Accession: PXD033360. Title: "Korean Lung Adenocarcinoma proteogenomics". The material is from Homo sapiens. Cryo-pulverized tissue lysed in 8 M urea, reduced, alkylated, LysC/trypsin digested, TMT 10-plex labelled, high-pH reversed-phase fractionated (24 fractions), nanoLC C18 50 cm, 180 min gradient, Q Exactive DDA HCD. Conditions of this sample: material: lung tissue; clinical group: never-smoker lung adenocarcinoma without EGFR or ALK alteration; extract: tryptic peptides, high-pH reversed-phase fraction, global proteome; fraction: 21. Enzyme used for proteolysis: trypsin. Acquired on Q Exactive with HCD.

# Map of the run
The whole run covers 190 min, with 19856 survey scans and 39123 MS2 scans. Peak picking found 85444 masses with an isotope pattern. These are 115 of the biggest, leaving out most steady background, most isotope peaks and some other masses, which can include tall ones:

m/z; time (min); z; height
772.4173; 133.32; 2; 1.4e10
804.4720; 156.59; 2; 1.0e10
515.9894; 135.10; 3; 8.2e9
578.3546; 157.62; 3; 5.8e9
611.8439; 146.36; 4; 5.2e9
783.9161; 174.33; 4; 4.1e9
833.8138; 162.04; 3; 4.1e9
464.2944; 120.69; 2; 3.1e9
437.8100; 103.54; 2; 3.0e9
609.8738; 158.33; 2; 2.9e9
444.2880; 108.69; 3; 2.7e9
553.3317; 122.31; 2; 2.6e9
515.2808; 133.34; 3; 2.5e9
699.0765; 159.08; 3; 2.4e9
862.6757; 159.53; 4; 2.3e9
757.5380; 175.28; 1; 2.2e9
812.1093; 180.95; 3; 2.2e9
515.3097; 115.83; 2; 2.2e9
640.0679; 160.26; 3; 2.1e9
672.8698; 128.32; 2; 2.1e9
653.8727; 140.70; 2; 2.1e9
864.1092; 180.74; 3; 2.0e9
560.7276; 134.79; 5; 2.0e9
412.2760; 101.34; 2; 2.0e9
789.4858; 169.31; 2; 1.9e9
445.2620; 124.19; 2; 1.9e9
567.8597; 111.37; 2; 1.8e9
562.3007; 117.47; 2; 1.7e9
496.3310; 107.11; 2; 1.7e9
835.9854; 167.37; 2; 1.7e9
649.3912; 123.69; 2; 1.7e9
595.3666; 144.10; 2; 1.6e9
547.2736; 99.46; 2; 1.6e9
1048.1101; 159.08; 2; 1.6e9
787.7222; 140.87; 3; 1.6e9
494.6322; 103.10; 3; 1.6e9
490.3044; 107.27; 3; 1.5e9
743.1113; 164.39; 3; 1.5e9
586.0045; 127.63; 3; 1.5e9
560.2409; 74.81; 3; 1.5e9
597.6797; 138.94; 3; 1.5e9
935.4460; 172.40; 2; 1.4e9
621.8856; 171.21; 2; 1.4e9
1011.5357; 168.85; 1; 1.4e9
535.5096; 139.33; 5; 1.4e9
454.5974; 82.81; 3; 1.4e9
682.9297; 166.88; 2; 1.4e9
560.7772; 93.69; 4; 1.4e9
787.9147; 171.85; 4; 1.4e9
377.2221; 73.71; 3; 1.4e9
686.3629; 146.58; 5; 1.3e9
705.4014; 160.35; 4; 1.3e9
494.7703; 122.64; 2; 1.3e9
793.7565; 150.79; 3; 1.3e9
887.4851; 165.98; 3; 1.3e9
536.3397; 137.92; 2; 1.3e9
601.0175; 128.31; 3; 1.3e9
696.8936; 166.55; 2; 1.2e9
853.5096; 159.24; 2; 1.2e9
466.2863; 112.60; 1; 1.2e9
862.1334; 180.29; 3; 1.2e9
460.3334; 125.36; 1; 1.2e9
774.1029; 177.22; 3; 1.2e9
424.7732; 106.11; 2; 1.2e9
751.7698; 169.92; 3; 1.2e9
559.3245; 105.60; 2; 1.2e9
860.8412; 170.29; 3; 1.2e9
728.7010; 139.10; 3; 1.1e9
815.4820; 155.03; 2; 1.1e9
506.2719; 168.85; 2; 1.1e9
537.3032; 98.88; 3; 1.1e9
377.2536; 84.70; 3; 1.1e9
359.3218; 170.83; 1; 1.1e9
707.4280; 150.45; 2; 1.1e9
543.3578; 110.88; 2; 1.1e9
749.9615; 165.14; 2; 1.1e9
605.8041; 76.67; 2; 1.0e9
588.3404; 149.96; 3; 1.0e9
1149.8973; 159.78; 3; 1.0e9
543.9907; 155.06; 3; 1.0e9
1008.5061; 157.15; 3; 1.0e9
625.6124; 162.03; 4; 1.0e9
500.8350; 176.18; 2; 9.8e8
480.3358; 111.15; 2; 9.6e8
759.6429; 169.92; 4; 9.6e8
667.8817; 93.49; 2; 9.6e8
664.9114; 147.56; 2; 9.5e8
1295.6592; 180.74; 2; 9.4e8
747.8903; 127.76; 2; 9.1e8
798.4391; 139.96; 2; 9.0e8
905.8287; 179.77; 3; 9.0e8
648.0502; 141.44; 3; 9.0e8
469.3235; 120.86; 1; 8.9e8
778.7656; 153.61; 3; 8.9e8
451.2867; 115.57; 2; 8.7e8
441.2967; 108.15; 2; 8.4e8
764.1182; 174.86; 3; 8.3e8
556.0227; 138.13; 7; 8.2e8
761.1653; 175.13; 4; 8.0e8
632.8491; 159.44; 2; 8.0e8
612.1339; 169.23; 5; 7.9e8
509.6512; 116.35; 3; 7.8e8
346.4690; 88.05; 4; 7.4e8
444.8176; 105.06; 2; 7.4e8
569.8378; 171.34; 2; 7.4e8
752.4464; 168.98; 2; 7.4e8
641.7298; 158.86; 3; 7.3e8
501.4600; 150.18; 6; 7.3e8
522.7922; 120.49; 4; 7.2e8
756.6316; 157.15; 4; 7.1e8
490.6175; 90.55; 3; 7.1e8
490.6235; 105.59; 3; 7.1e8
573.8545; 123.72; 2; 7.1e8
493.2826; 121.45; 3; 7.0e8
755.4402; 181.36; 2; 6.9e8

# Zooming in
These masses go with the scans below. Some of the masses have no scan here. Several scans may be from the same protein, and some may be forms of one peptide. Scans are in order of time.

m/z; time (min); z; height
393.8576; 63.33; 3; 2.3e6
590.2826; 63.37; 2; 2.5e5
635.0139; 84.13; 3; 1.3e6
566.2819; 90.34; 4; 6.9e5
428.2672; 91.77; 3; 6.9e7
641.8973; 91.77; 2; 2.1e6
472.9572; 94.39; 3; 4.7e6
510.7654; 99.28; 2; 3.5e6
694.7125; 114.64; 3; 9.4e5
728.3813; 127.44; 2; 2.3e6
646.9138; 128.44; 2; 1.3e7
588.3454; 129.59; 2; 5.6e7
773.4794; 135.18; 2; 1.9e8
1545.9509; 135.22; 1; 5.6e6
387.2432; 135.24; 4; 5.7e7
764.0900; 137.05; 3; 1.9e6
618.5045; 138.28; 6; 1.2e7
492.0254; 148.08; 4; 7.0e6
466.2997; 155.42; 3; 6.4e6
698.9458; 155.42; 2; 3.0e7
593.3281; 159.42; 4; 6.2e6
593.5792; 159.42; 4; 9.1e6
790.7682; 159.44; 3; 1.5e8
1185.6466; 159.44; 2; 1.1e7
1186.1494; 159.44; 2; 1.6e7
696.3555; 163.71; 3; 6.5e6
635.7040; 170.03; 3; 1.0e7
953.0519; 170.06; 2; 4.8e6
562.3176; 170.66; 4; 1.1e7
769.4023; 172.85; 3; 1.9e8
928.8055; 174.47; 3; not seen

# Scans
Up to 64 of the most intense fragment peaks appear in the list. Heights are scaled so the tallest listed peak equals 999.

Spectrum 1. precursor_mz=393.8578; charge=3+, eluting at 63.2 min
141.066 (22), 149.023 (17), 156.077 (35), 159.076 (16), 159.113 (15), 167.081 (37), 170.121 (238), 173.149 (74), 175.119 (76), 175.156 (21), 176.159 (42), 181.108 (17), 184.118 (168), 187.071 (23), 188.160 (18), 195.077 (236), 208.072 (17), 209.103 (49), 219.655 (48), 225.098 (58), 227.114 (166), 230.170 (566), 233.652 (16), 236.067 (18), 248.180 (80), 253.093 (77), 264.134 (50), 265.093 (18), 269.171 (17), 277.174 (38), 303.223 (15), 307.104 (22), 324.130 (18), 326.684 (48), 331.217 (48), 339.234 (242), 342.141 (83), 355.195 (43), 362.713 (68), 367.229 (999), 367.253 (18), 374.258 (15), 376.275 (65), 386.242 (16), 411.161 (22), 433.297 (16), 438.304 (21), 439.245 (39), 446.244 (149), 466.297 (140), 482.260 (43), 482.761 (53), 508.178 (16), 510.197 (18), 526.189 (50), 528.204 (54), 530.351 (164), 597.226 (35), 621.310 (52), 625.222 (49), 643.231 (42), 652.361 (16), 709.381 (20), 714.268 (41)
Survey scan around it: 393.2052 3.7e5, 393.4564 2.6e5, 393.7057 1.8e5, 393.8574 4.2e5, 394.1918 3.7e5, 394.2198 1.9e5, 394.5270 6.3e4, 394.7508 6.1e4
Ranking: {"(tmt)-HVADGEDHA": "99%"}
Protein: Lysosomal acid phosphatase (ACP2, P11117)
Peak assignments: 367.229 = b1; 230.170 = tag ion; 339.234 = a1; 184.118 = b1++; 227.114 = y2; 466.297 = b2; 342.141 = y3; 253.093 = DH internal; 225.098 = DH-CO internal; 528.204 = y5; 209.103 = y2-H2O; 625.222 = y6-H2O; 326.684 = b4++; 355.195 = b5++; 643.231 = y6; 714.268 = y7; 187.071 = AD internal; 438.304 = a2; 709.381 = b5; 324.130 = y3-H2O; 510.197 = y5-H2O; 269.171 = b3++; 233.652 = b2++; 652.361 = b4; 159.076 = AD-CO internal

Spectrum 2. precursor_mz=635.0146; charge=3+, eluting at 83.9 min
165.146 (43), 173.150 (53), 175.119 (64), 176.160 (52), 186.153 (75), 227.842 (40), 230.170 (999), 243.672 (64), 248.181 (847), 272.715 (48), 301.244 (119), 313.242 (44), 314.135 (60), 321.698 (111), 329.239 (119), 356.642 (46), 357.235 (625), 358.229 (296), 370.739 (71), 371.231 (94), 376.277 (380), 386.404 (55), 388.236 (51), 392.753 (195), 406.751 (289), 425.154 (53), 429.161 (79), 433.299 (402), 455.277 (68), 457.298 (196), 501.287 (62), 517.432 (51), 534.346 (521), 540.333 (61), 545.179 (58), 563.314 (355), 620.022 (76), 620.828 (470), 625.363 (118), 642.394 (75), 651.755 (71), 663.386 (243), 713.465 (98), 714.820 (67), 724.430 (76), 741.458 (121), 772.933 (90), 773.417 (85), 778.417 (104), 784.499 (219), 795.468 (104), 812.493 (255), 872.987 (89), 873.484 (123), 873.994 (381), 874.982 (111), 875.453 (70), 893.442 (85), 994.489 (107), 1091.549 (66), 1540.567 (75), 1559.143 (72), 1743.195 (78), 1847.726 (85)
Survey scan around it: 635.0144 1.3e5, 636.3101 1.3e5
Ranking: {"(tmt)-RQQVAPTDDETGK(tmt)": "99%"}
Protein: Spectrin alpha chain, non-erythrocytic 1 (SPTAN1, Q13813)
Peak assignments: 230.170 = tag ion; 534.346 = y3; 620.828 = b9++; 433.299 = y2; 376.277 = y1; 563.314 = b8++; 406.751 = b5++; 812.493 = b5; 663.386 = y4; 784.499 = a5; 741.458 = b4; 625.363 = b3-NH3; 321.698 = b3++; 994.489 = y7; 778.417 = y5; 795.468 = b5-NH3; 713.465 = a4; 371.231 = b4++; 893.442 = y6; 429.161 = PTDD internal; 724.430 = b4-NH3; 642.394 = b3; 455.277 = b6++; 1091.549 = y8; 314.135 = PTD internal

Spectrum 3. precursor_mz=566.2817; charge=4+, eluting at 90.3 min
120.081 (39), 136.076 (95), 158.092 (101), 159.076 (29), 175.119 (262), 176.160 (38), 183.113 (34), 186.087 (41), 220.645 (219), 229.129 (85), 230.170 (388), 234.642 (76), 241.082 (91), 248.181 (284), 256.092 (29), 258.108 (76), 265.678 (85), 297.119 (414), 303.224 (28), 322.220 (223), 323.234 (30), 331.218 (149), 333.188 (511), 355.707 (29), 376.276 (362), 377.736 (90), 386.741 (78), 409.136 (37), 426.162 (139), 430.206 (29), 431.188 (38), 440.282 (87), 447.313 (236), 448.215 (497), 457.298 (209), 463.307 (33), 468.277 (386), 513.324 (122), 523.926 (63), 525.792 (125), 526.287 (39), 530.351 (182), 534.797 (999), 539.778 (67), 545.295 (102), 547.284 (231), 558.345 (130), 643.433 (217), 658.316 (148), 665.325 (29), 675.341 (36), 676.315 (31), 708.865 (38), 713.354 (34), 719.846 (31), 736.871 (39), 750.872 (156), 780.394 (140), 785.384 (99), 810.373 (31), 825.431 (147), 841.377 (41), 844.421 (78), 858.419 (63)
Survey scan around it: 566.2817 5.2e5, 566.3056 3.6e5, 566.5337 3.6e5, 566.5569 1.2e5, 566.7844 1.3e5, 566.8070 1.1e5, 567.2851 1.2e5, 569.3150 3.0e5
Ranking: {"(tmt)-THLEN(deam)NRFGGSGSQVDSAR": "90%", "(tmt)-THLENN(deam)RFGGSGSQVDSAR": "5%"}
The site of the modification is ambiguous.
Protein: 26S proteasome non-ATPase regulatory subunit 2 (PSMD2, Q13200)
Peak assignments, assuming the first: 333.188 = y3; 448.215 = y4; 230.170 = tag ion; 468.277 = b2; 175.119 = y1; 547.284 = y5; 750.872 = b12++; 331.218 = b1; 658.316 = y6-NH3; 825.431 = b5; 158.092 = y1-NH3; 785.384 = b13-H2O++; 440.282 = a2; 229.129 = y2-NH3; 234.642 = b2++; 539.778 = b7-NH3++; 858.419 = b14++; 841.377 = y16++; 120.081 = imm(F); 431.188 = y4-NH3; 675.341 = y6; 713.354 = b11-H2O++; 355.707 = b4++; 430.206 = y4-H2O; 303.224 = a1

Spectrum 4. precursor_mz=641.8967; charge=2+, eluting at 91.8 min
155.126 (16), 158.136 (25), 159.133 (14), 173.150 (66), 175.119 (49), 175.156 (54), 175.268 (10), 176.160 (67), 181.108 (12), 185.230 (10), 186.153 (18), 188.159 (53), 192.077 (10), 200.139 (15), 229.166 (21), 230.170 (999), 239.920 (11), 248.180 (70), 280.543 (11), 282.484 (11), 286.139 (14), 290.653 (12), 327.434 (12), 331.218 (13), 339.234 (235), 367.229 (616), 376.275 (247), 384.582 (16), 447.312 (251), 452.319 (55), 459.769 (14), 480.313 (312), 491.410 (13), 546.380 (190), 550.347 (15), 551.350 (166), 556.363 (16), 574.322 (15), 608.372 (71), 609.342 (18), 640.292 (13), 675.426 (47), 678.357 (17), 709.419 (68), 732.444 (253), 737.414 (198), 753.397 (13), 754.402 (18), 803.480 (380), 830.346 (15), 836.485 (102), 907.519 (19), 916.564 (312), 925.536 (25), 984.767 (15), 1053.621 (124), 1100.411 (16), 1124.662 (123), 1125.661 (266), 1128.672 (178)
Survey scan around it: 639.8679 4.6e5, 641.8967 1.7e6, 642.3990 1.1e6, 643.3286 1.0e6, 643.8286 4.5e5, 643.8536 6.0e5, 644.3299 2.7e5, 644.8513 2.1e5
Ranking: {"(tmt)-HLAGEVAK(tmt)": "99%"}
Protein: 26S proteasome non-ATPase regulatory subunit 2 (PSMD2, Q13200)
Peak assignments: 230.170 = tag ion; 367.229 = b1; 803.480 = y6; 480.313 = b2; 916.564 = y7; 732.444 = y5; 447.312 = y2; 376.275 = y1; 339.234 = a1; 737.414 = b5; 546.380 = y3; 551.350 = b3; 836.485 = b6; 608.372 = b4; 709.419 = a5; 452.319 = a2; 675.426 = y4; 907.519 = b7; 286.139 = GEV internal

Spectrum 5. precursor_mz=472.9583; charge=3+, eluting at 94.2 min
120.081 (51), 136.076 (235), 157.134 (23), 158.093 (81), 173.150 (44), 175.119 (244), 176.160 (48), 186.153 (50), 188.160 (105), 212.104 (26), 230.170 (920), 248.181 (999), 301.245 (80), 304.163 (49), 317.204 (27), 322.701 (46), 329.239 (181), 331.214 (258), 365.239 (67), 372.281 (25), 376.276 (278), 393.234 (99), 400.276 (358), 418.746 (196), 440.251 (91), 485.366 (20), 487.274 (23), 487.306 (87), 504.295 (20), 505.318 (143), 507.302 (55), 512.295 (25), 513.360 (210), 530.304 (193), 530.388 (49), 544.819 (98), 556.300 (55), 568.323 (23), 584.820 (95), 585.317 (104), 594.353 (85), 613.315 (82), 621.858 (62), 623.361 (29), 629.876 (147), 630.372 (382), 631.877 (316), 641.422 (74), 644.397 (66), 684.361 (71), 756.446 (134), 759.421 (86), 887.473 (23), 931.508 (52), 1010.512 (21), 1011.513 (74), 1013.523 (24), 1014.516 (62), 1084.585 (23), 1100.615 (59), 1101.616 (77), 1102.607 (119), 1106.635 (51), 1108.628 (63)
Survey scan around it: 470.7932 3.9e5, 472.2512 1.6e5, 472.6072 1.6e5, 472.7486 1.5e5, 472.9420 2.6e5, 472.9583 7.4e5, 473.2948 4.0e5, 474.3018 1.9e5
Ranking: {"(tmt)-VALQDREK(tmt)": "98%"}
Protein: Phospholipid-transporting ATPase IH (ATP11A, P98196)
Peak assignments: 230.170 = tag ion; 400.276 = b2; 376.276 = y1; 331.214 = y3++; 513.360 = b3; 329.239 = b1; 505.318 = y2; 756.446 = b5; 544.819 = y7++; 487.306 = y2-H2O; 759.421 = y4-NH3; 301.245 = a1; 641.422 = b4; 644.397 = y3-NH3; 322.701 = y3-NH3++; 512.295 = b7-H2O++; 372.281 = a2; 887.473 = y5-NH3; 485.366 = a3

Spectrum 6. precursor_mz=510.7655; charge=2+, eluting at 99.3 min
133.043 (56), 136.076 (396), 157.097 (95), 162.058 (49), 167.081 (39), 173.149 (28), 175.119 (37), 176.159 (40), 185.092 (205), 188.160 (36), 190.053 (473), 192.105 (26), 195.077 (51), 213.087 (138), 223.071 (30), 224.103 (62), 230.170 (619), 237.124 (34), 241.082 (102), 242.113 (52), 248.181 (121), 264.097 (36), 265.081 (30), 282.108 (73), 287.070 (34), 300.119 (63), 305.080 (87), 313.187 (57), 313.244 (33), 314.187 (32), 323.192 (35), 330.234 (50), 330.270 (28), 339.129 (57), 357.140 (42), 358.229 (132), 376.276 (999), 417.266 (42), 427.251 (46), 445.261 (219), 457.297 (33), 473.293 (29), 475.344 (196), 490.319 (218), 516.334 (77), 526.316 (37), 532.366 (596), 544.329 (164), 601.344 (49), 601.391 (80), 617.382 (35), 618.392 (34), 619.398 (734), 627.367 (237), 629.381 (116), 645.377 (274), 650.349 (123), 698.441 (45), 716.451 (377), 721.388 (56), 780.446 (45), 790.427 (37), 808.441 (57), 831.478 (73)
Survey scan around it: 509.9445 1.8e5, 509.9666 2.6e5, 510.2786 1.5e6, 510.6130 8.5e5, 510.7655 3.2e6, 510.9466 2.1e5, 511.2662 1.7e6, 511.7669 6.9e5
Ranking: {"(ac)-M(ox)DPSGVK(tmt)": "99%"}
Protein: Spectrin alpha chain, non-erythrocytic 1 (SPTAN1, Q13813)
Peak assignments: 376.276 = y1; 619.398 = y4; 230.170 = tag ion; 532.366 = y3; 190.053 = b1; 716.451 = y5; 185.092 = PS internal; 475.344 = y2; 213.087 = DP internal; 241.082 = b2-CH4SO; 157.097 = GV internal; 305.080 = b2; 601.391 = y4-H2O; 831.478 = y6; 282.108 = DPS-H2O internal; 300.119 = DPS internal; 224.103 = PSG-H2O internal; 242.113 = PSG internal; 162.058 = a1; 698.441 = y5-H2O; 357.140 = DPSG internal; 167.081 = PS-H2O internal; 287.070 = b2-H2O
Further peaks fit a co-eluting peptide: (tmt)-QSVTYAC(cam)NK(tmt) [z=3] - 445.261 = b2; 490.319 = y2; 544.329 = b3; 645.377 = b4; 650.349 = y3; 721.388 = y4; 808.441 = b5

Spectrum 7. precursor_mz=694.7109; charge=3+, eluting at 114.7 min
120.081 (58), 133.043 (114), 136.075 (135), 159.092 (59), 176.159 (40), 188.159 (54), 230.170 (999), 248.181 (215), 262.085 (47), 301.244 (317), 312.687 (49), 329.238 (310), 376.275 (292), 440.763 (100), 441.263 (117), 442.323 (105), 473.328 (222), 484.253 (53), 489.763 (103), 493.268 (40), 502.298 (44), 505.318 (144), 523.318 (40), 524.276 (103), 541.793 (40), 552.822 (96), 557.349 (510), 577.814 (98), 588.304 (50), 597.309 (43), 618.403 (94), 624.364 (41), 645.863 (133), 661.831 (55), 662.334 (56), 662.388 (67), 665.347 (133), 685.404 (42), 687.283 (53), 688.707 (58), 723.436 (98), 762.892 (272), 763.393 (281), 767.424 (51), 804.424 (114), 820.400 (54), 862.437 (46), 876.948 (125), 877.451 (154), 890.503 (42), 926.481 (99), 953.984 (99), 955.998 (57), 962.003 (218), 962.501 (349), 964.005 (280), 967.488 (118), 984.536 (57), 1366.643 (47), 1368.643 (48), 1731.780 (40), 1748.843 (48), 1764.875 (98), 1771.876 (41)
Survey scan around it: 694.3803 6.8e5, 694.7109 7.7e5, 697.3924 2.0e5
Ranking: {"(tmt)-VIDQQNGLYRC(cam)EK(tmt) as its M+1 isotope": "99%"}
Protein: Replication protein A 70 kDa DNA-binding subunit (RPA1, P27694)
Peak assignments: 230.170 = tag ion; 557.349 = b3; 301.244 = a1; 329.238 = b1; 376.275 = y1; 763.393 = y10++ 13C; 762.892 = y10++; 877.451 = y12++ 13C; 505.318 = y2; 136.075 = imm(Y); 665.347 = y3; 876.948 = y12++; 133.043 = imm(C(cam)); 804.424 = y4-NH3; 442.323 = b2; 577.814 = y7++; 688.707 = precursor-NH3+++; 984.536 = b7; 820.400 = y11++; 685.404 = b4

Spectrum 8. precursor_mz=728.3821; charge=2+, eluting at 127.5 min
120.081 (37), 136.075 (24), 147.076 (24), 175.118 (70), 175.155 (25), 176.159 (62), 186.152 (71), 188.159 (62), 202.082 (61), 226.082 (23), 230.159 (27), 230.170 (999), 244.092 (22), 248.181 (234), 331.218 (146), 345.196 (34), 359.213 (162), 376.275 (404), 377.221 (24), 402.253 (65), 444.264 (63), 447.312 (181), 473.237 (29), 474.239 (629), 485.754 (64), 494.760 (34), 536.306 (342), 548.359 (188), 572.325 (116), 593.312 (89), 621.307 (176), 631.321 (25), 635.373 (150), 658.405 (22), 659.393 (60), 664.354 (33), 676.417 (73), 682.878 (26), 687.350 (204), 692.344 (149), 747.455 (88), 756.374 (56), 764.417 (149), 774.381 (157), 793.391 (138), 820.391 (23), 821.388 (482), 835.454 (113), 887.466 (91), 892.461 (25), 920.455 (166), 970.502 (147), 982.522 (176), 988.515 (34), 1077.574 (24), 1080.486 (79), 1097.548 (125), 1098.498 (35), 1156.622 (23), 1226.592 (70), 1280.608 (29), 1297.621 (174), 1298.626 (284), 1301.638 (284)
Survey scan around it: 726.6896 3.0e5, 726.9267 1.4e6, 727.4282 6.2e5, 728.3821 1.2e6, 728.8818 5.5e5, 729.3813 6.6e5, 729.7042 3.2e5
Ranking: {"(tmt)-EDFAEVC(cam)K(tmt)": "99%"}
Protein: Multiple myeloma tumor-associated protein 2 (MMTAG2, Q9BU76)
Peak assignments: 230.170 = tag ion; 474.239 = b2; 821.388 = b5; 376.275 = y1; 536.306 = y2; 621.307 = b3; 982.522 = y6; 920.455 = b6; 359.213 = b1; 635.373 = y3; 692.344 = b4; 764.417 = y4; 331.218 = a1; 793.391 = a5; 1097.548 = y7; 835.454 = y5; 593.312 = a3; 1080.486 = b7; 120.081 = imm(F); 664.354 = a4; 892.461 = a6

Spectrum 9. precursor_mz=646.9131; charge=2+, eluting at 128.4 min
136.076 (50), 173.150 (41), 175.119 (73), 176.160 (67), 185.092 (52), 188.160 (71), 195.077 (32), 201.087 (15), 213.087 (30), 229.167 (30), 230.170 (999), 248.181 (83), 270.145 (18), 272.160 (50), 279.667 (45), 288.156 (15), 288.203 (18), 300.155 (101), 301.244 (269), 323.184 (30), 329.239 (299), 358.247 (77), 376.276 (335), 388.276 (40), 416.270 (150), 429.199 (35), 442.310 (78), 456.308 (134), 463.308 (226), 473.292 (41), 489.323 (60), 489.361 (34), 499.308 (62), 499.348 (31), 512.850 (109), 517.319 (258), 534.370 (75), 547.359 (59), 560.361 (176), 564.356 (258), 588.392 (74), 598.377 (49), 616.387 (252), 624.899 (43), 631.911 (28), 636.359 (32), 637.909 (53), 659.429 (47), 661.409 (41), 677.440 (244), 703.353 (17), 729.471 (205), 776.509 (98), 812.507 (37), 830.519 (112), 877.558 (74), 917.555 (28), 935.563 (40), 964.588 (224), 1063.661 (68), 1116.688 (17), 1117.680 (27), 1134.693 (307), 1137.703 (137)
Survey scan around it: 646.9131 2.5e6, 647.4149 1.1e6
Ranking: {"(tmt)-VSTVLTSK(tmt)": "99%"}
Protein: Hemoglobin subunit alpha (HBA1, P69905) (or a close relative)
Peak assignments: 230.170 = tag ion; 376.276 = y1; 329.239 = b1; 301.244 = a1; 517.319 = b3; 564.356 = y3; 616.387 = b4; 677.440 = y4; 463.308 = y2; 964.588 = y7; 729.471 = b5; 416.270 = b2; 830.519 = b6; 776.509 = y5; 588.392 = a4; 877.558 = y6; 499.308 = b3-H2O; 489.323 = a3; 637.909 = precursor-H2O++; 598.377 = b4-H2O; 659.429 = y4-H2O; 388.276 = a2; 812.507 = b6-H2O; 917.555 = b7; 270.145 = STV-H2O internal; 288.156 = STV internal

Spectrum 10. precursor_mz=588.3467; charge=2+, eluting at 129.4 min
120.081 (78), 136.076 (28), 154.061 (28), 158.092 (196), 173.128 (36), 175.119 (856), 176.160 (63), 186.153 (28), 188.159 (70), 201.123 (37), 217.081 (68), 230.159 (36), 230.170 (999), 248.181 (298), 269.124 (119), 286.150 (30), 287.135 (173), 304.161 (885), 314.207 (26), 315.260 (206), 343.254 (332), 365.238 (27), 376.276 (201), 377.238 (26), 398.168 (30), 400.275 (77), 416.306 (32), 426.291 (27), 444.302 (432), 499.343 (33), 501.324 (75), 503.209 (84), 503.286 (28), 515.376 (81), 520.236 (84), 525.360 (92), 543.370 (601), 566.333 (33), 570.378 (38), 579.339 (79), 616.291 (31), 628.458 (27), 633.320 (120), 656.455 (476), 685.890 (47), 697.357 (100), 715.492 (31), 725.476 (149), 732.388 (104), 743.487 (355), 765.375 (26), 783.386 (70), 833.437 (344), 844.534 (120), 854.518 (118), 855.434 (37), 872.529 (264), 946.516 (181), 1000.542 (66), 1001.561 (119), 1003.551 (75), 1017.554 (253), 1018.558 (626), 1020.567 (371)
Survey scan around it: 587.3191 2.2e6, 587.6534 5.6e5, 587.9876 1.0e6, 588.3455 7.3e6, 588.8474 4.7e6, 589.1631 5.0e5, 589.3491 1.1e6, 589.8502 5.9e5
Ranking: {"(tmt)-LTVLSEER": "99%"}
Protein: Spectrin alpha chain, non-erythrocytic 1 (SPTAN1, Q13813)
Peak assignments: 230.170 = tag ion; 304.161 = y2; 175.119 = y1; 543.370 = b3; 656.455 = b4; 444.302 = b2; 743.487 = b5; 833.437 = y7; 343.254 = b1; 872.529 = b6; 315.260 = a1; 158.092 = y1-NH3; 287.135 = y2-NH3; 725.476 = b5-H2O; 633.320 = y5; 844.534 = a6; 854.518 = b6-H2O; 732.388 = y6; 525.360 = b3-H2O; 503.209 = y4-NH3; 520.236 = y4; 515.376 = a3; 579.339 = precursor-H2O++; 217.081 = SE internal; 201.123 = TV internal; 173.128 = TV-CO internal; 416.306 = a2; 616.291 = y5-NH3; 715.492 = a5; 286.150 = y2-H2O; 426.291 = b2-H2O; 628.458 = a4; 314.207 = TVL internal

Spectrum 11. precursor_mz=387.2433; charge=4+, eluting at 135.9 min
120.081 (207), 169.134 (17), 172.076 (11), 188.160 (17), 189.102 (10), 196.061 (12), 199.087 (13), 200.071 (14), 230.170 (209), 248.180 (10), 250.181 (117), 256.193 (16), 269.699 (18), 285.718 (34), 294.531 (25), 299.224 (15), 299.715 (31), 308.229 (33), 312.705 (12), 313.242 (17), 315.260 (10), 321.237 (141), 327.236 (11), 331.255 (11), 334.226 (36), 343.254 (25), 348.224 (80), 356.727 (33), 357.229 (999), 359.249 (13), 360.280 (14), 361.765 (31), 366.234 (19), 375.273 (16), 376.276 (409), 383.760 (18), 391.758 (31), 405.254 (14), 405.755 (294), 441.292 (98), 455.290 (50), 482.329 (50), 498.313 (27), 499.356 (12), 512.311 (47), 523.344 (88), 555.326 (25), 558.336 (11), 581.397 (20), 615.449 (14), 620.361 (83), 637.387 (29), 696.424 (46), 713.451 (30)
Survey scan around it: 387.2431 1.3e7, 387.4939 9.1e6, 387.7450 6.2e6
Ranking: {"(tmt)-LRVDPVNFK(tmt)": "99%"}
Protein: Hemoglobin subunit alpha (HBA1, P69905) (or a close relative)
Peak assignments: 357.229 = b4++; 376.276 = y1; 405.755 = b5++; 230.170 = tag ion; 120.081 = imm(F); 250.181 = b2++; 523.344 = y2; 620.361 = y3-NH3; 348.224 = b4-H2O++; 455.290 = b6++; 482.329 = b2-NH3; 512.311 = b7++; 696.424 = b4-NH3; 299.715 = b3++; 713.451 = b4; 637.387 = y3; 343.254 = b1; 581.397 = b3-NH3; 359.249 = y1-NH3; 499.356 = b2; 315.260 = a1

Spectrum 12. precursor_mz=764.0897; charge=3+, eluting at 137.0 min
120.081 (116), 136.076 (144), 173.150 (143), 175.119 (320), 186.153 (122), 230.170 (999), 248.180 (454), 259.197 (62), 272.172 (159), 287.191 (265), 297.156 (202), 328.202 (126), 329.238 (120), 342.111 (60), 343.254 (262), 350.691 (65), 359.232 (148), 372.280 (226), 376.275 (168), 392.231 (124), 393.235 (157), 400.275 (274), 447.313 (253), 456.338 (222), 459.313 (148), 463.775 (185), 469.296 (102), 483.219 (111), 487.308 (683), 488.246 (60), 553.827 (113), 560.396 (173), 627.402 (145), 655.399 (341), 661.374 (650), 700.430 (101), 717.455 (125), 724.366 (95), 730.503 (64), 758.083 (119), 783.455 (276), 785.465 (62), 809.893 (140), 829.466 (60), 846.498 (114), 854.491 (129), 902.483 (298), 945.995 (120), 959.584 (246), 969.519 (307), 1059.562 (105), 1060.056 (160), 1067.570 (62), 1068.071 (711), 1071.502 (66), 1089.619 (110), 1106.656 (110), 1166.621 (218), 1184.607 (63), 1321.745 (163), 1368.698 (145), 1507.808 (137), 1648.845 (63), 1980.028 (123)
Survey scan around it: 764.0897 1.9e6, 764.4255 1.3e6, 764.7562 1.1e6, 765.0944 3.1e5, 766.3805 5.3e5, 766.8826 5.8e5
Ranking: {"(tmt)-GLSPAQADSQFLENAK(tmt)R": "99%"}
Protein: Band 4.1-like protein 2 (EPB41L2, O43491)
Peak assignments: 230.170 = tag ion; 487.308 = b3; 661.374 = y9++; 655.399 = b5; 175.119 = y1; 969.519 = b8; 902.483 = y14++; 783.455 = b6; 400.275 = b2; 287.191 = b1; 959.584 = y6; 372.280 = a2; 297.156 = PAQ internal; 1321.745 = y9; 359.232 = y4++; 459.313 = a3; 627.402 = a5; 1507.808 = y11; 854.491 = b7; 717.455 = y4; 945.995 = y15++; 758.083 = precursor-H2O+++; 120.081 = imm(F); 846.498 = y5; 553.827 = y7++; 483.219 = PAQAD internal; 1106.656 = y7; 1089.619 = y7-NH3; 469.296 = b3-H2O; 700.430 = y4-NH3; 1184.607 = b10; 259.197 = a1; 829.466 = y5-NH3

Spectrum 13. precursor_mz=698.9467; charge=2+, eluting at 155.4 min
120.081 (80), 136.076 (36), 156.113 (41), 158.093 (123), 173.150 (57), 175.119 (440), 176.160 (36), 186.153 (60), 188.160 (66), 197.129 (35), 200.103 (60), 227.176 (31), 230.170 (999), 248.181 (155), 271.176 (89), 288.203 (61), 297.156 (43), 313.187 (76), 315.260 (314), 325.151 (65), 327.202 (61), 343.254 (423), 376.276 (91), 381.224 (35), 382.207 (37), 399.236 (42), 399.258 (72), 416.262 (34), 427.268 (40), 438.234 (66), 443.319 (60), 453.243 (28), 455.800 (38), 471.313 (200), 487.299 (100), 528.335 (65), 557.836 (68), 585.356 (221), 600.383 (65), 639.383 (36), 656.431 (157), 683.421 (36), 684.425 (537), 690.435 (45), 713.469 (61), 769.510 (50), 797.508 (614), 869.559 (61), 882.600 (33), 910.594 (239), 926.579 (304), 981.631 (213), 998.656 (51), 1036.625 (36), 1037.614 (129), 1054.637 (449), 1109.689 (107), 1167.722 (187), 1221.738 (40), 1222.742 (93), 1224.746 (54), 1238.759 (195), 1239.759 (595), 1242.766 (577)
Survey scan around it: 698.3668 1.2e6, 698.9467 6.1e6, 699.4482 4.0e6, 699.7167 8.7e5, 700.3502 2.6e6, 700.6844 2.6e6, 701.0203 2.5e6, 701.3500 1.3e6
Ranking: {"(tmt)-LQGGVLLAQIR": "99%"}
Protein: Lysosomal acid phosphatase (ACP2, P11117)
Peak assignments: 230.170 = tag ion; 797.508 = b6; 684.425 = b5; 1054.637 = y10; 175.119 = y1; 343.254 = b1; 315.260 = a1; 926.579 = y9; 910.594 = b7; 585.356 = b4; 981.631 = b8; 471.313 = b2; 656.431 = a5; 1037.614 = y10-NH3; 158.093 = y1-NH3; 1109.689 = b9; 487.299 = y4; 271.176 = y2-NH3; 313.187 = LAQ internal; 600.383 = y5; 528.335 = b3; 869.559 = y8; 288.203 = y2; 327.202 = GGVL internal; 713.469 = y6; 443.319 = a2; 200.103 = AQ internal; 769.510 = a6; 690.435 = precursor-NH3++; 399.236 = y3-NH3; 416.262 = y3; 882.600 = a7; 227.176 = LL internal

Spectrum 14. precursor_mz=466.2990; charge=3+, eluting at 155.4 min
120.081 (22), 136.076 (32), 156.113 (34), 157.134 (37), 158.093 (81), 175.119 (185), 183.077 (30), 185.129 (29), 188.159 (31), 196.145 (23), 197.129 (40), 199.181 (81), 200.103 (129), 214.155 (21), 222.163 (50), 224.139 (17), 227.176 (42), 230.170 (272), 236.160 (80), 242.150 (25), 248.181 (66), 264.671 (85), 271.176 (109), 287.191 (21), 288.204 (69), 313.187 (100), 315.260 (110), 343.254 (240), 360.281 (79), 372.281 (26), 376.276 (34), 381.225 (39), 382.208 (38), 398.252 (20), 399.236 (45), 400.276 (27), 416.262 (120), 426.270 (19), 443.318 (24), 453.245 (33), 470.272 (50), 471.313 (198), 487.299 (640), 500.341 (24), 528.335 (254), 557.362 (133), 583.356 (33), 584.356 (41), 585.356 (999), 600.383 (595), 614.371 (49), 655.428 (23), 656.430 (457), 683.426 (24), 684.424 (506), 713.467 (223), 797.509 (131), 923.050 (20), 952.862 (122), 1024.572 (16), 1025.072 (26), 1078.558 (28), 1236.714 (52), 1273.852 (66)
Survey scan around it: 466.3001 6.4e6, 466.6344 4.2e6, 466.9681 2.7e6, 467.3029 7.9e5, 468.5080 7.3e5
The same neutral mass as scan 13, at another charge and at about the same time. The peaks in common include that scan's b5, b6, y1, y2, y3, y4, y5 and y6.
Ranking: {"(tmt)-LQGGVLLAQIR": "99%"}
Protein: Lysosomal acid phosphatase (ACP2, P11117)
Peak assignments: 585.356 = b4; 487.299 = y4; 600.383 = y5; 684.424 = b5; 656.430 = a5; 230.170 = tag ion; 528.335 = b3; 343.254 = b1; 713.467 = y6; 471.313 = b2; 175.119 = y1; 557.362 = a4; 797.509 = b6; 200.103 = AQ internal; 416.262 = y3; 315.260 = a1; 271.176 = y2-NH3; 313.187 = LAQ internal; 158.093 = y1-NH3; 199.181 = LL-CO internal; 288.204 = y2; 470.272 = y4-NH3; 399.236 = y3-NH3; 227.176 = LL internal; 157.134 = LA-CO internal; 583.356 = y5-NH3; 185.129 = LA internal; 242.150 = QI internal; 500.341 = a3; 443.318 = a2; 214.155 = QI-CO internal; 398.252 = y3-H2O; 426.270 = LLAQ internal

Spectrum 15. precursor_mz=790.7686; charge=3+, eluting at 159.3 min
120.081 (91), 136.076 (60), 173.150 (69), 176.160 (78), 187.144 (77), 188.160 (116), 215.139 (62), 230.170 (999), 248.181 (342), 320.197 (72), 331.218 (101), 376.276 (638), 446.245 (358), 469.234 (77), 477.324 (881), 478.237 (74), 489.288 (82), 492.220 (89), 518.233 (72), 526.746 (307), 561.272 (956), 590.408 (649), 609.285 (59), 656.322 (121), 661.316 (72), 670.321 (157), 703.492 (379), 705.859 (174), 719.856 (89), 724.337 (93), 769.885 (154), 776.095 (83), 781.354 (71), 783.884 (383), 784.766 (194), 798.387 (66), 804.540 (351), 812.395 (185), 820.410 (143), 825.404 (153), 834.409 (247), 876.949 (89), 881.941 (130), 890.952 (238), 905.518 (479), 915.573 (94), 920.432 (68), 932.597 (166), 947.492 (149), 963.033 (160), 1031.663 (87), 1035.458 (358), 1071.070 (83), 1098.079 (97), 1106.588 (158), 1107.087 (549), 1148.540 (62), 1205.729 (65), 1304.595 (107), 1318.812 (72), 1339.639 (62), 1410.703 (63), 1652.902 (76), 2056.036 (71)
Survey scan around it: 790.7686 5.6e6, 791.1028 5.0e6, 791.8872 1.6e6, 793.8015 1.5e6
Ranking: {"(tmt)-TDDYGRDLSSVQTLLTK(tmt)": "99%"}
Protein: Spectrin alpha chain, non-erythrocytic 1 (SPTAN1, Q13813)
Peak assignments: 230.170 = tag ion; 561.272 = b3; 477.324 = y2; 590.408 = y3; 376.276 = y1; 905.518 = y14++; 783.884 = b12++; 703.492 = y4; 1035.458 = b7-NH3; 446.245 = b2; 804.540 = y5; 526.746 = b7++; 834.409 = b13++; 890.952 = b14++; 784.766 = precursor-H2O+++; 932.597 = y6; 963.033 = y15++; 670.321 = b10++; 825.404 = b13-H2O++; 947.492 = b15++; 881.941 = b14-H2O++; 331.218 = b1; 915.573 = y6-NH3; 724.337 = b4; 492.220 = DYGR internal; 719.856 = b11++; 1031.663 = y7; 187.144 = TL-CO internal; 469.234 = b6++; 661.316 = b10-H2O++; 1318.812 = y10; 518.233 = b7-NH3++; 781.354 = b5; 920.432 = b6-NH3; 1205.729 = y9; 215.139 = TL internal; 1148.540 = b8-NH3; 1339.639 = b10; 136.076 = imm(Y)

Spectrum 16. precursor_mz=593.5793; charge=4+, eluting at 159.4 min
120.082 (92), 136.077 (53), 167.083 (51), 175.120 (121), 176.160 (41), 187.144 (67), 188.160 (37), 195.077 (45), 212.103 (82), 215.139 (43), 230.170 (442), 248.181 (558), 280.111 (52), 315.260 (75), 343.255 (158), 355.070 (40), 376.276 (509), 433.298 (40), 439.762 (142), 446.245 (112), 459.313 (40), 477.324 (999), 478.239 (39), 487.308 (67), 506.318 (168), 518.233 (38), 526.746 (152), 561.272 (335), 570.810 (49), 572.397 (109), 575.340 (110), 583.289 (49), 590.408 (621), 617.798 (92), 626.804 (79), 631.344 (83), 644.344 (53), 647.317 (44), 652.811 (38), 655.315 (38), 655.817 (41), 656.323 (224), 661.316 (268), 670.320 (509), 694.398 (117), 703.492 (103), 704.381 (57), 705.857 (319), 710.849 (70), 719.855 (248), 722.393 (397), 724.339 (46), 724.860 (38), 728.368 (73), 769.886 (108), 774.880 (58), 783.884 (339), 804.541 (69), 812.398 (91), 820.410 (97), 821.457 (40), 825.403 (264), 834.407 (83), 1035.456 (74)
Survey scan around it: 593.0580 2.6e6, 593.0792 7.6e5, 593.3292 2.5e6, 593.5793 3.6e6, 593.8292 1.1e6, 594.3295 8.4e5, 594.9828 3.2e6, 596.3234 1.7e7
Ranking: {"(tmt)-TDDYGRDLSSVQTLLTK(tmt) as its M+1 isotope": "99%"}
Protein: Spectrin alpha chain, non-erythrocytic 1 (SPTAN1, Q13813)
Peak assignments: 477.324 = y2; 590.408 = y3; 376.276 = y1; 670.320 = b10++; 230.170 = tag ion; 783.884 = b12++; 561.272 = b3; 661.316 = b10-H2O++; 825.403 = b13-H2O++; 719.855 = b11++; 526.746 = b7++; 446.245 = b2; 572.397 = y3-H2O; 703.492 = y4; 617.798 = b9-H2O++; 834.407 = b13++; 626.804 = b9++; 1035.456 = b7-NH3; 710.849 = b11-H2O++; 804.541 = y5; 187.144 = TL-CO internal; 774.880 = b12-H2O++; 136.077 = imm(Y); 583.289 = b8++; 724.339 = b4; 215.139 = TL internal; 459.313 = y2-H2O; 518.233 = b7-NH3++

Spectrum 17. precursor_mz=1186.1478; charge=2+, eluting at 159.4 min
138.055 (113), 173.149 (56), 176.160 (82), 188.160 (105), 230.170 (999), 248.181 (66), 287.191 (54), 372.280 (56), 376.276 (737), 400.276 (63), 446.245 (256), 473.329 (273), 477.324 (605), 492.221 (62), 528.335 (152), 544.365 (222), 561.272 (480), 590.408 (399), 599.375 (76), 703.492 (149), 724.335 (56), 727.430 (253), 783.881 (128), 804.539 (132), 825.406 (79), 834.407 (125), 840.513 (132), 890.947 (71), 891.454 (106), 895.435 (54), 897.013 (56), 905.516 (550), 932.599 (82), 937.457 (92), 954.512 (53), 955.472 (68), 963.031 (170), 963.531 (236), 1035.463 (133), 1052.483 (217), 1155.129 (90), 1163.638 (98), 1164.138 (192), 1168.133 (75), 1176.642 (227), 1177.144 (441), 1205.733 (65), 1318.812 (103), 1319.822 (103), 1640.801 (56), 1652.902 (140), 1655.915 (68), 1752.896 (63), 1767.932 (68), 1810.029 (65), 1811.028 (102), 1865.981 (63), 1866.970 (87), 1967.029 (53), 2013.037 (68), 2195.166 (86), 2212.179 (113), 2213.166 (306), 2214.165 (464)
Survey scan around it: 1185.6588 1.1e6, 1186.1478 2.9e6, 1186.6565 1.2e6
Ranking: {"(tmt)-TDDYGRDLSSVQTLLTK(tmt) as its M+1 isotope": "99%"}
Protein: Spectrin alpha chain, non-erythrocytic 1 (SPTAN1, Q13813)
Peak assignments: 230.170 = tag ion; 376.276 = y1; 477.324 = y2; 905.516 = y14++; 561.272 = b3; 1177.144 = precursor-NH3++; 590.408 = y3; 446.245 = b2; 963.531 = y15++ 13C; 1176.642 = precursor-H2O++; 1052.483 = b7; 963.031 = y15++; 703.492 = y4; 1035.463 = b7-NH3; 804.539 = y5; 783.881 = b12++; 834.407 = b13++; 891.454 = b14++ 13C; 1319.822 = y10 13C; 1318.812 = y10; 1811.028 = y14 13C; 937.457 = b6; 932.599 = y6; 825.406 = b13-H2O++; 890.947 = b14++; 1205.733 = y9; 1810.029 = y14; 492.221 = DYGR internal; 724.335 = b4; 954.512 = y15-NH3++

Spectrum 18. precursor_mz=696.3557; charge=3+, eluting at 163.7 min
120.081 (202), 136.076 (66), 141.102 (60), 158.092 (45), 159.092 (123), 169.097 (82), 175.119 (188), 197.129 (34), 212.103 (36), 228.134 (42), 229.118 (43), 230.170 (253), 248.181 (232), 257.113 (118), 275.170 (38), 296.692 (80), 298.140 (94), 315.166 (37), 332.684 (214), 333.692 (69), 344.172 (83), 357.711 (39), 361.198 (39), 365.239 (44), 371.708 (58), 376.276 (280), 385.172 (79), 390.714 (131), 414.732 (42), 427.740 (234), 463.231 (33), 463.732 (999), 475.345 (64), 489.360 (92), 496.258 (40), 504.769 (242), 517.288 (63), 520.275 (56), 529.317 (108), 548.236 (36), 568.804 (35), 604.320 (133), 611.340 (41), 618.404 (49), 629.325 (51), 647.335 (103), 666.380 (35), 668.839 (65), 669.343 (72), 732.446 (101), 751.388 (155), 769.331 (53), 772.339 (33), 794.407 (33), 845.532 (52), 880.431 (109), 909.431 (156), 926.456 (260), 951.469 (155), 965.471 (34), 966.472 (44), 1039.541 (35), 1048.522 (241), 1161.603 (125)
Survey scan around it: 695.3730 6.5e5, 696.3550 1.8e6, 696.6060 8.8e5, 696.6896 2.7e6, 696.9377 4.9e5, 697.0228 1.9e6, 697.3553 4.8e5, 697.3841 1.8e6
Ranking: {"(tmt)-YRDFDIPAEFSGVWR": "99%"}
Protein: Chloride intracellular channel protein 2 (CLIC2, O15247)
Peak assignments: 463.732 = b5++; 926.456 = b5; 230.170 = tag ion; 1048.522 = y9; 332.684 = b3++; 120.081 = imm(F); 175.119 = y1; 909.431 = b5-NH3; 751.388 = y6; 951.469 = y8; 604.320 = y5; 1161.603 = y10; 159.092 = imm(W); 880.431 = y7; 647.335 = b3-NH3; 298.140 = PAE internal; 344.172 = y2-NH3; 169.097 = PA internal; 669.343 = b9++ 13C; 136.076 = imm(Y); 668.839 = b9++; 517.288 = y4; 141.102 = PA-CO internal; 520.275 = b6++; 158.092 = y1-NH3; 365.239 = a1; 229.118 = DI internal; 361.198 = y2; 275.170 = b2++; 568.804 = b7++; 1039.541 = b6; 794.407 = b4-NH3

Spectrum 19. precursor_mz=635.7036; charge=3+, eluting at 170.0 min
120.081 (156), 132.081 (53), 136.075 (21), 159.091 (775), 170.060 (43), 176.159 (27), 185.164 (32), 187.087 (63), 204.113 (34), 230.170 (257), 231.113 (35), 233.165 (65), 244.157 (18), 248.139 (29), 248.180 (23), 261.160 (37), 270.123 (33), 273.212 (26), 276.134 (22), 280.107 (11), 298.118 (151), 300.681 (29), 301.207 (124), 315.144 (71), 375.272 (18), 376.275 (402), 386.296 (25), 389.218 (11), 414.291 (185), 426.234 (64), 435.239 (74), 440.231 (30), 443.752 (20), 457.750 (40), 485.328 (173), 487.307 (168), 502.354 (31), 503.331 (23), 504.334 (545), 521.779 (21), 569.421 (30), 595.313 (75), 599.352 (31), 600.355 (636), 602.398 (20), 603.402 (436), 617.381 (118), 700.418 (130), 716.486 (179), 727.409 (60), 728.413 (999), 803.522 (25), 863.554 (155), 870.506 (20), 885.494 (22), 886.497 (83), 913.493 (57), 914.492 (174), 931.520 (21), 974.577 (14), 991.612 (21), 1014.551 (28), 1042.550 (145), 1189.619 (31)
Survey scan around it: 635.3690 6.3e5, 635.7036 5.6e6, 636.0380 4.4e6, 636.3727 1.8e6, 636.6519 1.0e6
Ranking: {"(tmt)-ALADQWQFLVQK(tmt)": "99%"}
Protein: Spectrin alpha chain, non-erythrocytic 1 (SPTAN1, Q13813)
Peak assignments: 728.413 = b5; 159.091 = imm(W); 600.355 = b4; 504.334 = y2; 603.402 = y3; 376.275 = y1; 230.170 = tag ion; 414.291 = b2; 716.486 = y4; 914.492 = b6; 485.328 = b3; 487.307 = y2-NH3; 120.081 = imm(F); 863.554 = y5; 1042.550 = b7; 700.418 = a5; 301.207 = b1; 886.497 = a6; 315.144 = QW internal; 233.165 = FL-CO internal; 261.160 = FL internal; 1189.619 = b8; 248.139 = QF-CO internal; 1014.551 = a7; 273.212 = a1; 386.296 = a2; 276.134 = QF internal; 991.612 = y6; 244.157 = y2-NH3++; 974.577 = y6-NH3; 389.218 = QFL internal

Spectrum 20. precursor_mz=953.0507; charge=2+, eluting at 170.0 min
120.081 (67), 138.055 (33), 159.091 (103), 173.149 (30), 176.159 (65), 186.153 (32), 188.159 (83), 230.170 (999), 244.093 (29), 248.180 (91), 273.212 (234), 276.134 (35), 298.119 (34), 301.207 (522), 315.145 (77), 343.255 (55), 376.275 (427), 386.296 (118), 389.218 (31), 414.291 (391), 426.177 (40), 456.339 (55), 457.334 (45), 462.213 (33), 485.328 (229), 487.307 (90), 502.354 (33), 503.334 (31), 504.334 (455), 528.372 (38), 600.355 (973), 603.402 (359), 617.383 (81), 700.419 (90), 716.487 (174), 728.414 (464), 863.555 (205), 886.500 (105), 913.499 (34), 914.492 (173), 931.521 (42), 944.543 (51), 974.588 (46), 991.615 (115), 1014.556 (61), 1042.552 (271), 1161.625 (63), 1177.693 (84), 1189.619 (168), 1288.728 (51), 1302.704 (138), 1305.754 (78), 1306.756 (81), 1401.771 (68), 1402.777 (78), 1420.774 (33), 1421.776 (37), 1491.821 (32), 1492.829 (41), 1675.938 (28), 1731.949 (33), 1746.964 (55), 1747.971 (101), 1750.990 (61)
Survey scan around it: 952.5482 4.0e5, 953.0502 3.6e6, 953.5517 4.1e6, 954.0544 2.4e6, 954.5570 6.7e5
Same neutral mass as scan 19, at another charge and at about the same time. The peaks in common include scan 19's b7, b8, y1, y2, y3, y4, y5 and y6.
Ranking: {"(tmt)-ALADQWQFLVQK(tmt)": "99%"}
Protein: Spectrin alpha chain, non-erythrocytic 1 (SPTAN1, Q13813)
Peak assignments: 230.170 = tag ion; 600.355 = b4; 301.207 = b1; 728.414 = b5; 504.334 = y2; 376.275 = y1; 414.291 = b2; 603.402 = y3; 1042.552 = b7; 273.212 = a1; 485.328 = b3; 863.555 = y5; 716.487 = y4; 914.492 = b6; 1189.619 = b8; 1302.704 = b9; 386.296 = a2; 991.615 = y6; 886.500 = a6; 159.091 = imm(W); 487.307 = y2-NH3; 700.419 = a5; 1177.693 = y7; 1306.756 = y8 13C; 1402.777 = y9-H2O; 1305.754 = y8; 315.145 = QW internal; 1401.771 = b10; 120.081 = imm(F); 1161.625 = a8; 1014.556 = a7; 1288.728 = y8-NH3; 944.543 = precursor-NH3++; 974.588 = y6-NH3; 457.334 = a3; 1492.829 = y10 13C; 1421.776 = y9 13C; 276.134 = QF internal; 462.213 = WQF internal; 1420.774 = y9; 1491.821 = y10; 389.218 = QFL internal; 244.093 = DQ internal

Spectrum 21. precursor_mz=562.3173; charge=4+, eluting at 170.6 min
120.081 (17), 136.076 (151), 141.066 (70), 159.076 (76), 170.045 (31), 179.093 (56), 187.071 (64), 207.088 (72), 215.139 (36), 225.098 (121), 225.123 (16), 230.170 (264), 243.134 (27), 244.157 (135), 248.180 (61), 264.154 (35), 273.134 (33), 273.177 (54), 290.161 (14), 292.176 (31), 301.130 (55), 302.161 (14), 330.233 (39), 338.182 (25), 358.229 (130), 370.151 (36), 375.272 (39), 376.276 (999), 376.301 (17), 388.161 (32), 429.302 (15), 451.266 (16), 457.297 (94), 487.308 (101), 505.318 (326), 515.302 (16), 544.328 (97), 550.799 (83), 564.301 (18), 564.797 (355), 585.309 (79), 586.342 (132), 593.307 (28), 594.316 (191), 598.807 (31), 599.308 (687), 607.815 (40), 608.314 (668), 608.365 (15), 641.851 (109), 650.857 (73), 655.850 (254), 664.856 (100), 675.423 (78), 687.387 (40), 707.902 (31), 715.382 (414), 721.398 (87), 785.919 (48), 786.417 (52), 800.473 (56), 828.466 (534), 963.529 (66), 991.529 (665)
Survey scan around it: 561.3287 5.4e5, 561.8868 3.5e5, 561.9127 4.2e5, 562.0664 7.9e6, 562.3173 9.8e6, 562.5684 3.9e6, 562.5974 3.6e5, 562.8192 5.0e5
Ranking: {"(tmt)-QVEELYHSLLELGEK(tmt) as its M+1 isotope": "99%"}
Protein: Spectrin alpha chain, non-erythrocytic 1 (SPTAN1, Q13813)
Peak assignments: 376.276 = y1; 599.308 = b8-H2O++; 608.314 = b8++; 991.529 = b6; 828.466 = b5; 715.382 = b4; 564.797 = b7++; 505.318 = y2; 230.170 = tag ion; 655.850 = b9-H2O++; 136.076 = imm(Y); 244.157 = y2-H2O++; 586.342 = b3; 358.229 = b1; 225.098 = HS internal; 487.308 = y2-H2O; 664.856 = b9++; 544.328 = y3-H2O; 457.297 = b2; 721.398 = b10++; 675.423 = y4; 159.076 = GE-CO internal; 207.088 = HS-H2O internal; 963.529 = a6; 187.071 = GE internal; 800.473 = a5; 301.130 = YH internal; 786.417 = b11++ 13C; 785.919 = b11++; 687.387 = a4; 330.233 = a1; 215.139 = EL-CO internal; 370.151 = YHS-H2O internal; 273.134 = YH-CO internal; 388.161 = YHS internal; 243.134 = EL internal; 338.182 = HSL internal; 225.123 = EL-H2O internal; 451.266 = HSLL internal; 429.302 = a2

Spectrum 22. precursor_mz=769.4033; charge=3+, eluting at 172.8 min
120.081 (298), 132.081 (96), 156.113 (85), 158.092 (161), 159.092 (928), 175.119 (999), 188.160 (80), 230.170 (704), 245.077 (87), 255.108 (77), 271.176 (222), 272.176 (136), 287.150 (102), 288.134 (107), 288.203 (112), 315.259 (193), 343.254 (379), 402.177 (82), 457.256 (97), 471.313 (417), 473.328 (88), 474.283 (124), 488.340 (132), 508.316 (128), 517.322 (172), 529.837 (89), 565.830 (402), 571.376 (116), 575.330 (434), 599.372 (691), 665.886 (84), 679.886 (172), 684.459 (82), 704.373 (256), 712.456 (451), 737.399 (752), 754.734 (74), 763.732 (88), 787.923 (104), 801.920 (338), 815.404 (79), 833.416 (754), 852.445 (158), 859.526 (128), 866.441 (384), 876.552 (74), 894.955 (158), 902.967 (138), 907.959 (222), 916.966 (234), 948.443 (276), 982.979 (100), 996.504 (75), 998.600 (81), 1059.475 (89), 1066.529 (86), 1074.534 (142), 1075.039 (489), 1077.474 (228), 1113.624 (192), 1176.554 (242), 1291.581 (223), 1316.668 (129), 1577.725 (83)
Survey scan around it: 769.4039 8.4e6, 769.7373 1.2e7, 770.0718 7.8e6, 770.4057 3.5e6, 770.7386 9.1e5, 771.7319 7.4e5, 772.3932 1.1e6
Ranking: {"(tmt)-LQQLFRDVEDEETWIR": "99%"}
Protein: Spectrin alpha chain, non-erythrocytic 1 (SPTAN1, Q13813)
Peak assignments: 175.119 = y1; 159.092 = imm(W); 833.416 = y6; 737.399 = b10++; 230.170 = tag ion; 599.372 = b3; 712.456 = b4; 575.330 = y4; 471.313 = b2; 565.830 = b7++; 866.441 = b12++; 343.254 = b1; 801.920 = b11++; 120.081 = imm(F); 948.443 = y7; 704.373 = y5; 1176.554 = y9; 916.966 = b13++; 1291.581 = y10; 907.959 = b13-H2O++; 271.176 = y2-NH3; 315.259 = a1; 1113.624 = b7-NH3; 679.886 = b9++; 158.092 = y1-NH3; 508.316 = b6++; 859.526 = b5; 474.283 = y3; 571.376 = a3; 288.203 = y2; 288.134 = TW internal; 457.256 = y3-NH3; 1059.475 = y8-H2O; 763.732 = precursor-NH3+++; 245.077 = ED internal; 1577.725 = y12-NH3; 684.459 = a4; 998.600 = b6-NH3; 815.404 = y6-H2O

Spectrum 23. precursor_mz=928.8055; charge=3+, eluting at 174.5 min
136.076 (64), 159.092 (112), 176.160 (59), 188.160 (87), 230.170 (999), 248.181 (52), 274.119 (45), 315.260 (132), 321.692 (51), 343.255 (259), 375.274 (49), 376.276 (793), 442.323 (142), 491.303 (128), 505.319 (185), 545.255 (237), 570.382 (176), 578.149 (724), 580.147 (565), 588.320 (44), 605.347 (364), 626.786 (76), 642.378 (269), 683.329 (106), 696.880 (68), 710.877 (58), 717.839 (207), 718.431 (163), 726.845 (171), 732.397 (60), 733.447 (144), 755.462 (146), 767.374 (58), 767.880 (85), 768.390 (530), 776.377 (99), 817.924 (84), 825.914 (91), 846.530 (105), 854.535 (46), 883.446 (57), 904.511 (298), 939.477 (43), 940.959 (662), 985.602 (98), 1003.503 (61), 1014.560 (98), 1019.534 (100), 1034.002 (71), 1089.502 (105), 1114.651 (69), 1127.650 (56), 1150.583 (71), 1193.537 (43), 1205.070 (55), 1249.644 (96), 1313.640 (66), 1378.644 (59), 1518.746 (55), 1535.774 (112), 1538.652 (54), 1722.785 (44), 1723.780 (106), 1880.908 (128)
Ranking: {"(tmt)-LVQYLREC(cam)EDVMDWINDK(tmt)": "99%"}
Protein: Spectrin alpha chain, non-erythrocytic 1 (SPTAN1, Q13813)
Peak assignments: 230.170 = tag ion; 376.276 = y1; 940.959 = b13++; 768.390 = b10++; 605.347 = y3; 904.511 = y5; 343.255 = b1; 570.382 = b3; 718.431 = y4; 733.447 = b4; 442.323 = b2; 315.260 = a1; 1880.908 = b13; 491.303 = y2; 159.092 = imm(W); 1535.774 = b10; 846.530 = b5; 1019.534 = y6; 985.602 = b6-NH3; 1249.644 = y8; 817.924 = b11++; 1034.002 = b14++; 1150.583 = y7; 1114.651 = b7-NH3; 136.076 = imm(Y); 710.877 = b9++; 883.446 = b12++; 1518.746 = b10-NH3; 1205.070 = b17++; 588.320 = y3-NH3

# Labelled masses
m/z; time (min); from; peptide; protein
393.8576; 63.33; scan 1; (tmt)-HVADGEDHA; ACP2
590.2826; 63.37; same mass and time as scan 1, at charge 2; (tmt)-HVADGEDHA; ACP2
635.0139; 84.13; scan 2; (tmt)-RQQVAPTDDETGK(tmt); SPTAN1
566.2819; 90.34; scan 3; (tmt)-THLEN(deam)NRFGGSGSQVDSAR (site uncertain); PSMD2
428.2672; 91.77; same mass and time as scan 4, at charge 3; (tmt)-HLAGEVAK(tmt); PSMD2
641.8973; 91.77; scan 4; (tmt)-HLAGEVAK(tmt); PSMD2
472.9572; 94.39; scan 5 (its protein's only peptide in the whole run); (tmt)-VALQDREK(tmt); ATP11A (rests on one peptide)
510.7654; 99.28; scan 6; (ac)-M(ox)DPSGVK(tmt); SPTAN1
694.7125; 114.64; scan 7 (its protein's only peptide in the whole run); (tmt)-VIDQQNGLYRC(cam)EK(tmt) as its M+1 isotope; RPA1 (rests on one peptide)
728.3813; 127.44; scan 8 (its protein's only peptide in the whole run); (tmt)-EDFAEVC(cam)K(tmt); MMTAG2 (rests on one peptide)
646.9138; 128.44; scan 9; (tmt)-VSTVLTSK(tmt); HBA1 (or a close relative)
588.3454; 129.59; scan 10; (tmt)-LTVLSEER; SPTAN1
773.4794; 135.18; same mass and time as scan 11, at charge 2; (tmt)-LRVDPVNFK(tmt); HBA1 (or a close relative)
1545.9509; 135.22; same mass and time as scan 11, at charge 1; (tmt)-LRVDPVNFK(tmt); HBA1 (or a close relative)
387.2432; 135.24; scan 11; (tmt)-LRVDPVNFK(tmt); HBA1 (or a close relative)
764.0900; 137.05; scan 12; (tmt)-GLSPAQADSQFLENAK(tmt)R; EPB41L2
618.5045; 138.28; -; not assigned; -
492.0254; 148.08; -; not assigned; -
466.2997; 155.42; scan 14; (tmt)-LQGGVLLAQIR; ACP2
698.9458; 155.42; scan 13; (tmt)-LQGGVLLAQIR; ACP2
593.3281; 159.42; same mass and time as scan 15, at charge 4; (tmt)-TDDYGRDLSSVQTLLTK(tmt); SPTAN1
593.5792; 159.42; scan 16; (tmt)-TDDYGRDLSSVQTLLTK(tmt) as its M+1 isotope; SPTAN1
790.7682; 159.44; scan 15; (tmt)-TDDYGRDLSSVQTLLTK(tmt); SPTAN1
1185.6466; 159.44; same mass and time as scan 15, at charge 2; (tmt)-TDDYGRDLSSVQTLLTK(tmt); SPTAN1
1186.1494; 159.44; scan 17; (tmt)-TDDYGRDLSSVQTLLTK(tmt) as its M+1 isotope; SPTAN1
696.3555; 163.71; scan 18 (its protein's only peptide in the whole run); (tmt)-YRDFDIPAEFSGVWR; CLIC2 (rests on one peptide)
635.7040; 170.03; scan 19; (tmt)-ALADQWQFLVQK(tmt); SPTAN1
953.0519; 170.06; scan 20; (tmt)-ALADQWQFLVQK(tmt); SPTAN1
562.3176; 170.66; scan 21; (tmt)-QVEELYHSLLELGEK(tmt) as its M+1 isotope; SPTAN1
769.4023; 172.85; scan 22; (tmt)-LQQLFRDVEDEETWIR; SPTAN1
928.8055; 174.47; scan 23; (tmt)-LVQYLREC(cam)EDVMDWINDK(tmt); SPTAN1

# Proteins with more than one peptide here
- Scans 1, 13 and 14: 2 peptides of Lysosomal acid phosphatase (ACP2, P11117). These scans cover residues 255-265 and 415-423 of its 423 residues.
- Scans 2, 6, 10, 15, 16, 17, 19, 20, 21, 22 and 23: 8 peptides of Spectrin alpha chain, non-erythrocytic 1 (SPTAN1, Q13813). These scans cover residues 1-7, 151-168, 442-449, 786-801, 957-969, 1068-1082, 1635-1646 and 2001-2017 of its 2472 residues.
- Scans 3 and 4: 2 peptides of 26S proteasome non-ATPase regulatory subunit 2 (PSMD2, Q13200). These scans cover residues 161-168 and 351-369 of its 908 residues.
- Scans 9 and 11: 2 peptides of Hemoglobin subunit alpha (HBA1, P69905). These scans cover residues 92-100 and 133-140 of its 142 residues. 1 of the peptides could also come from a close relative.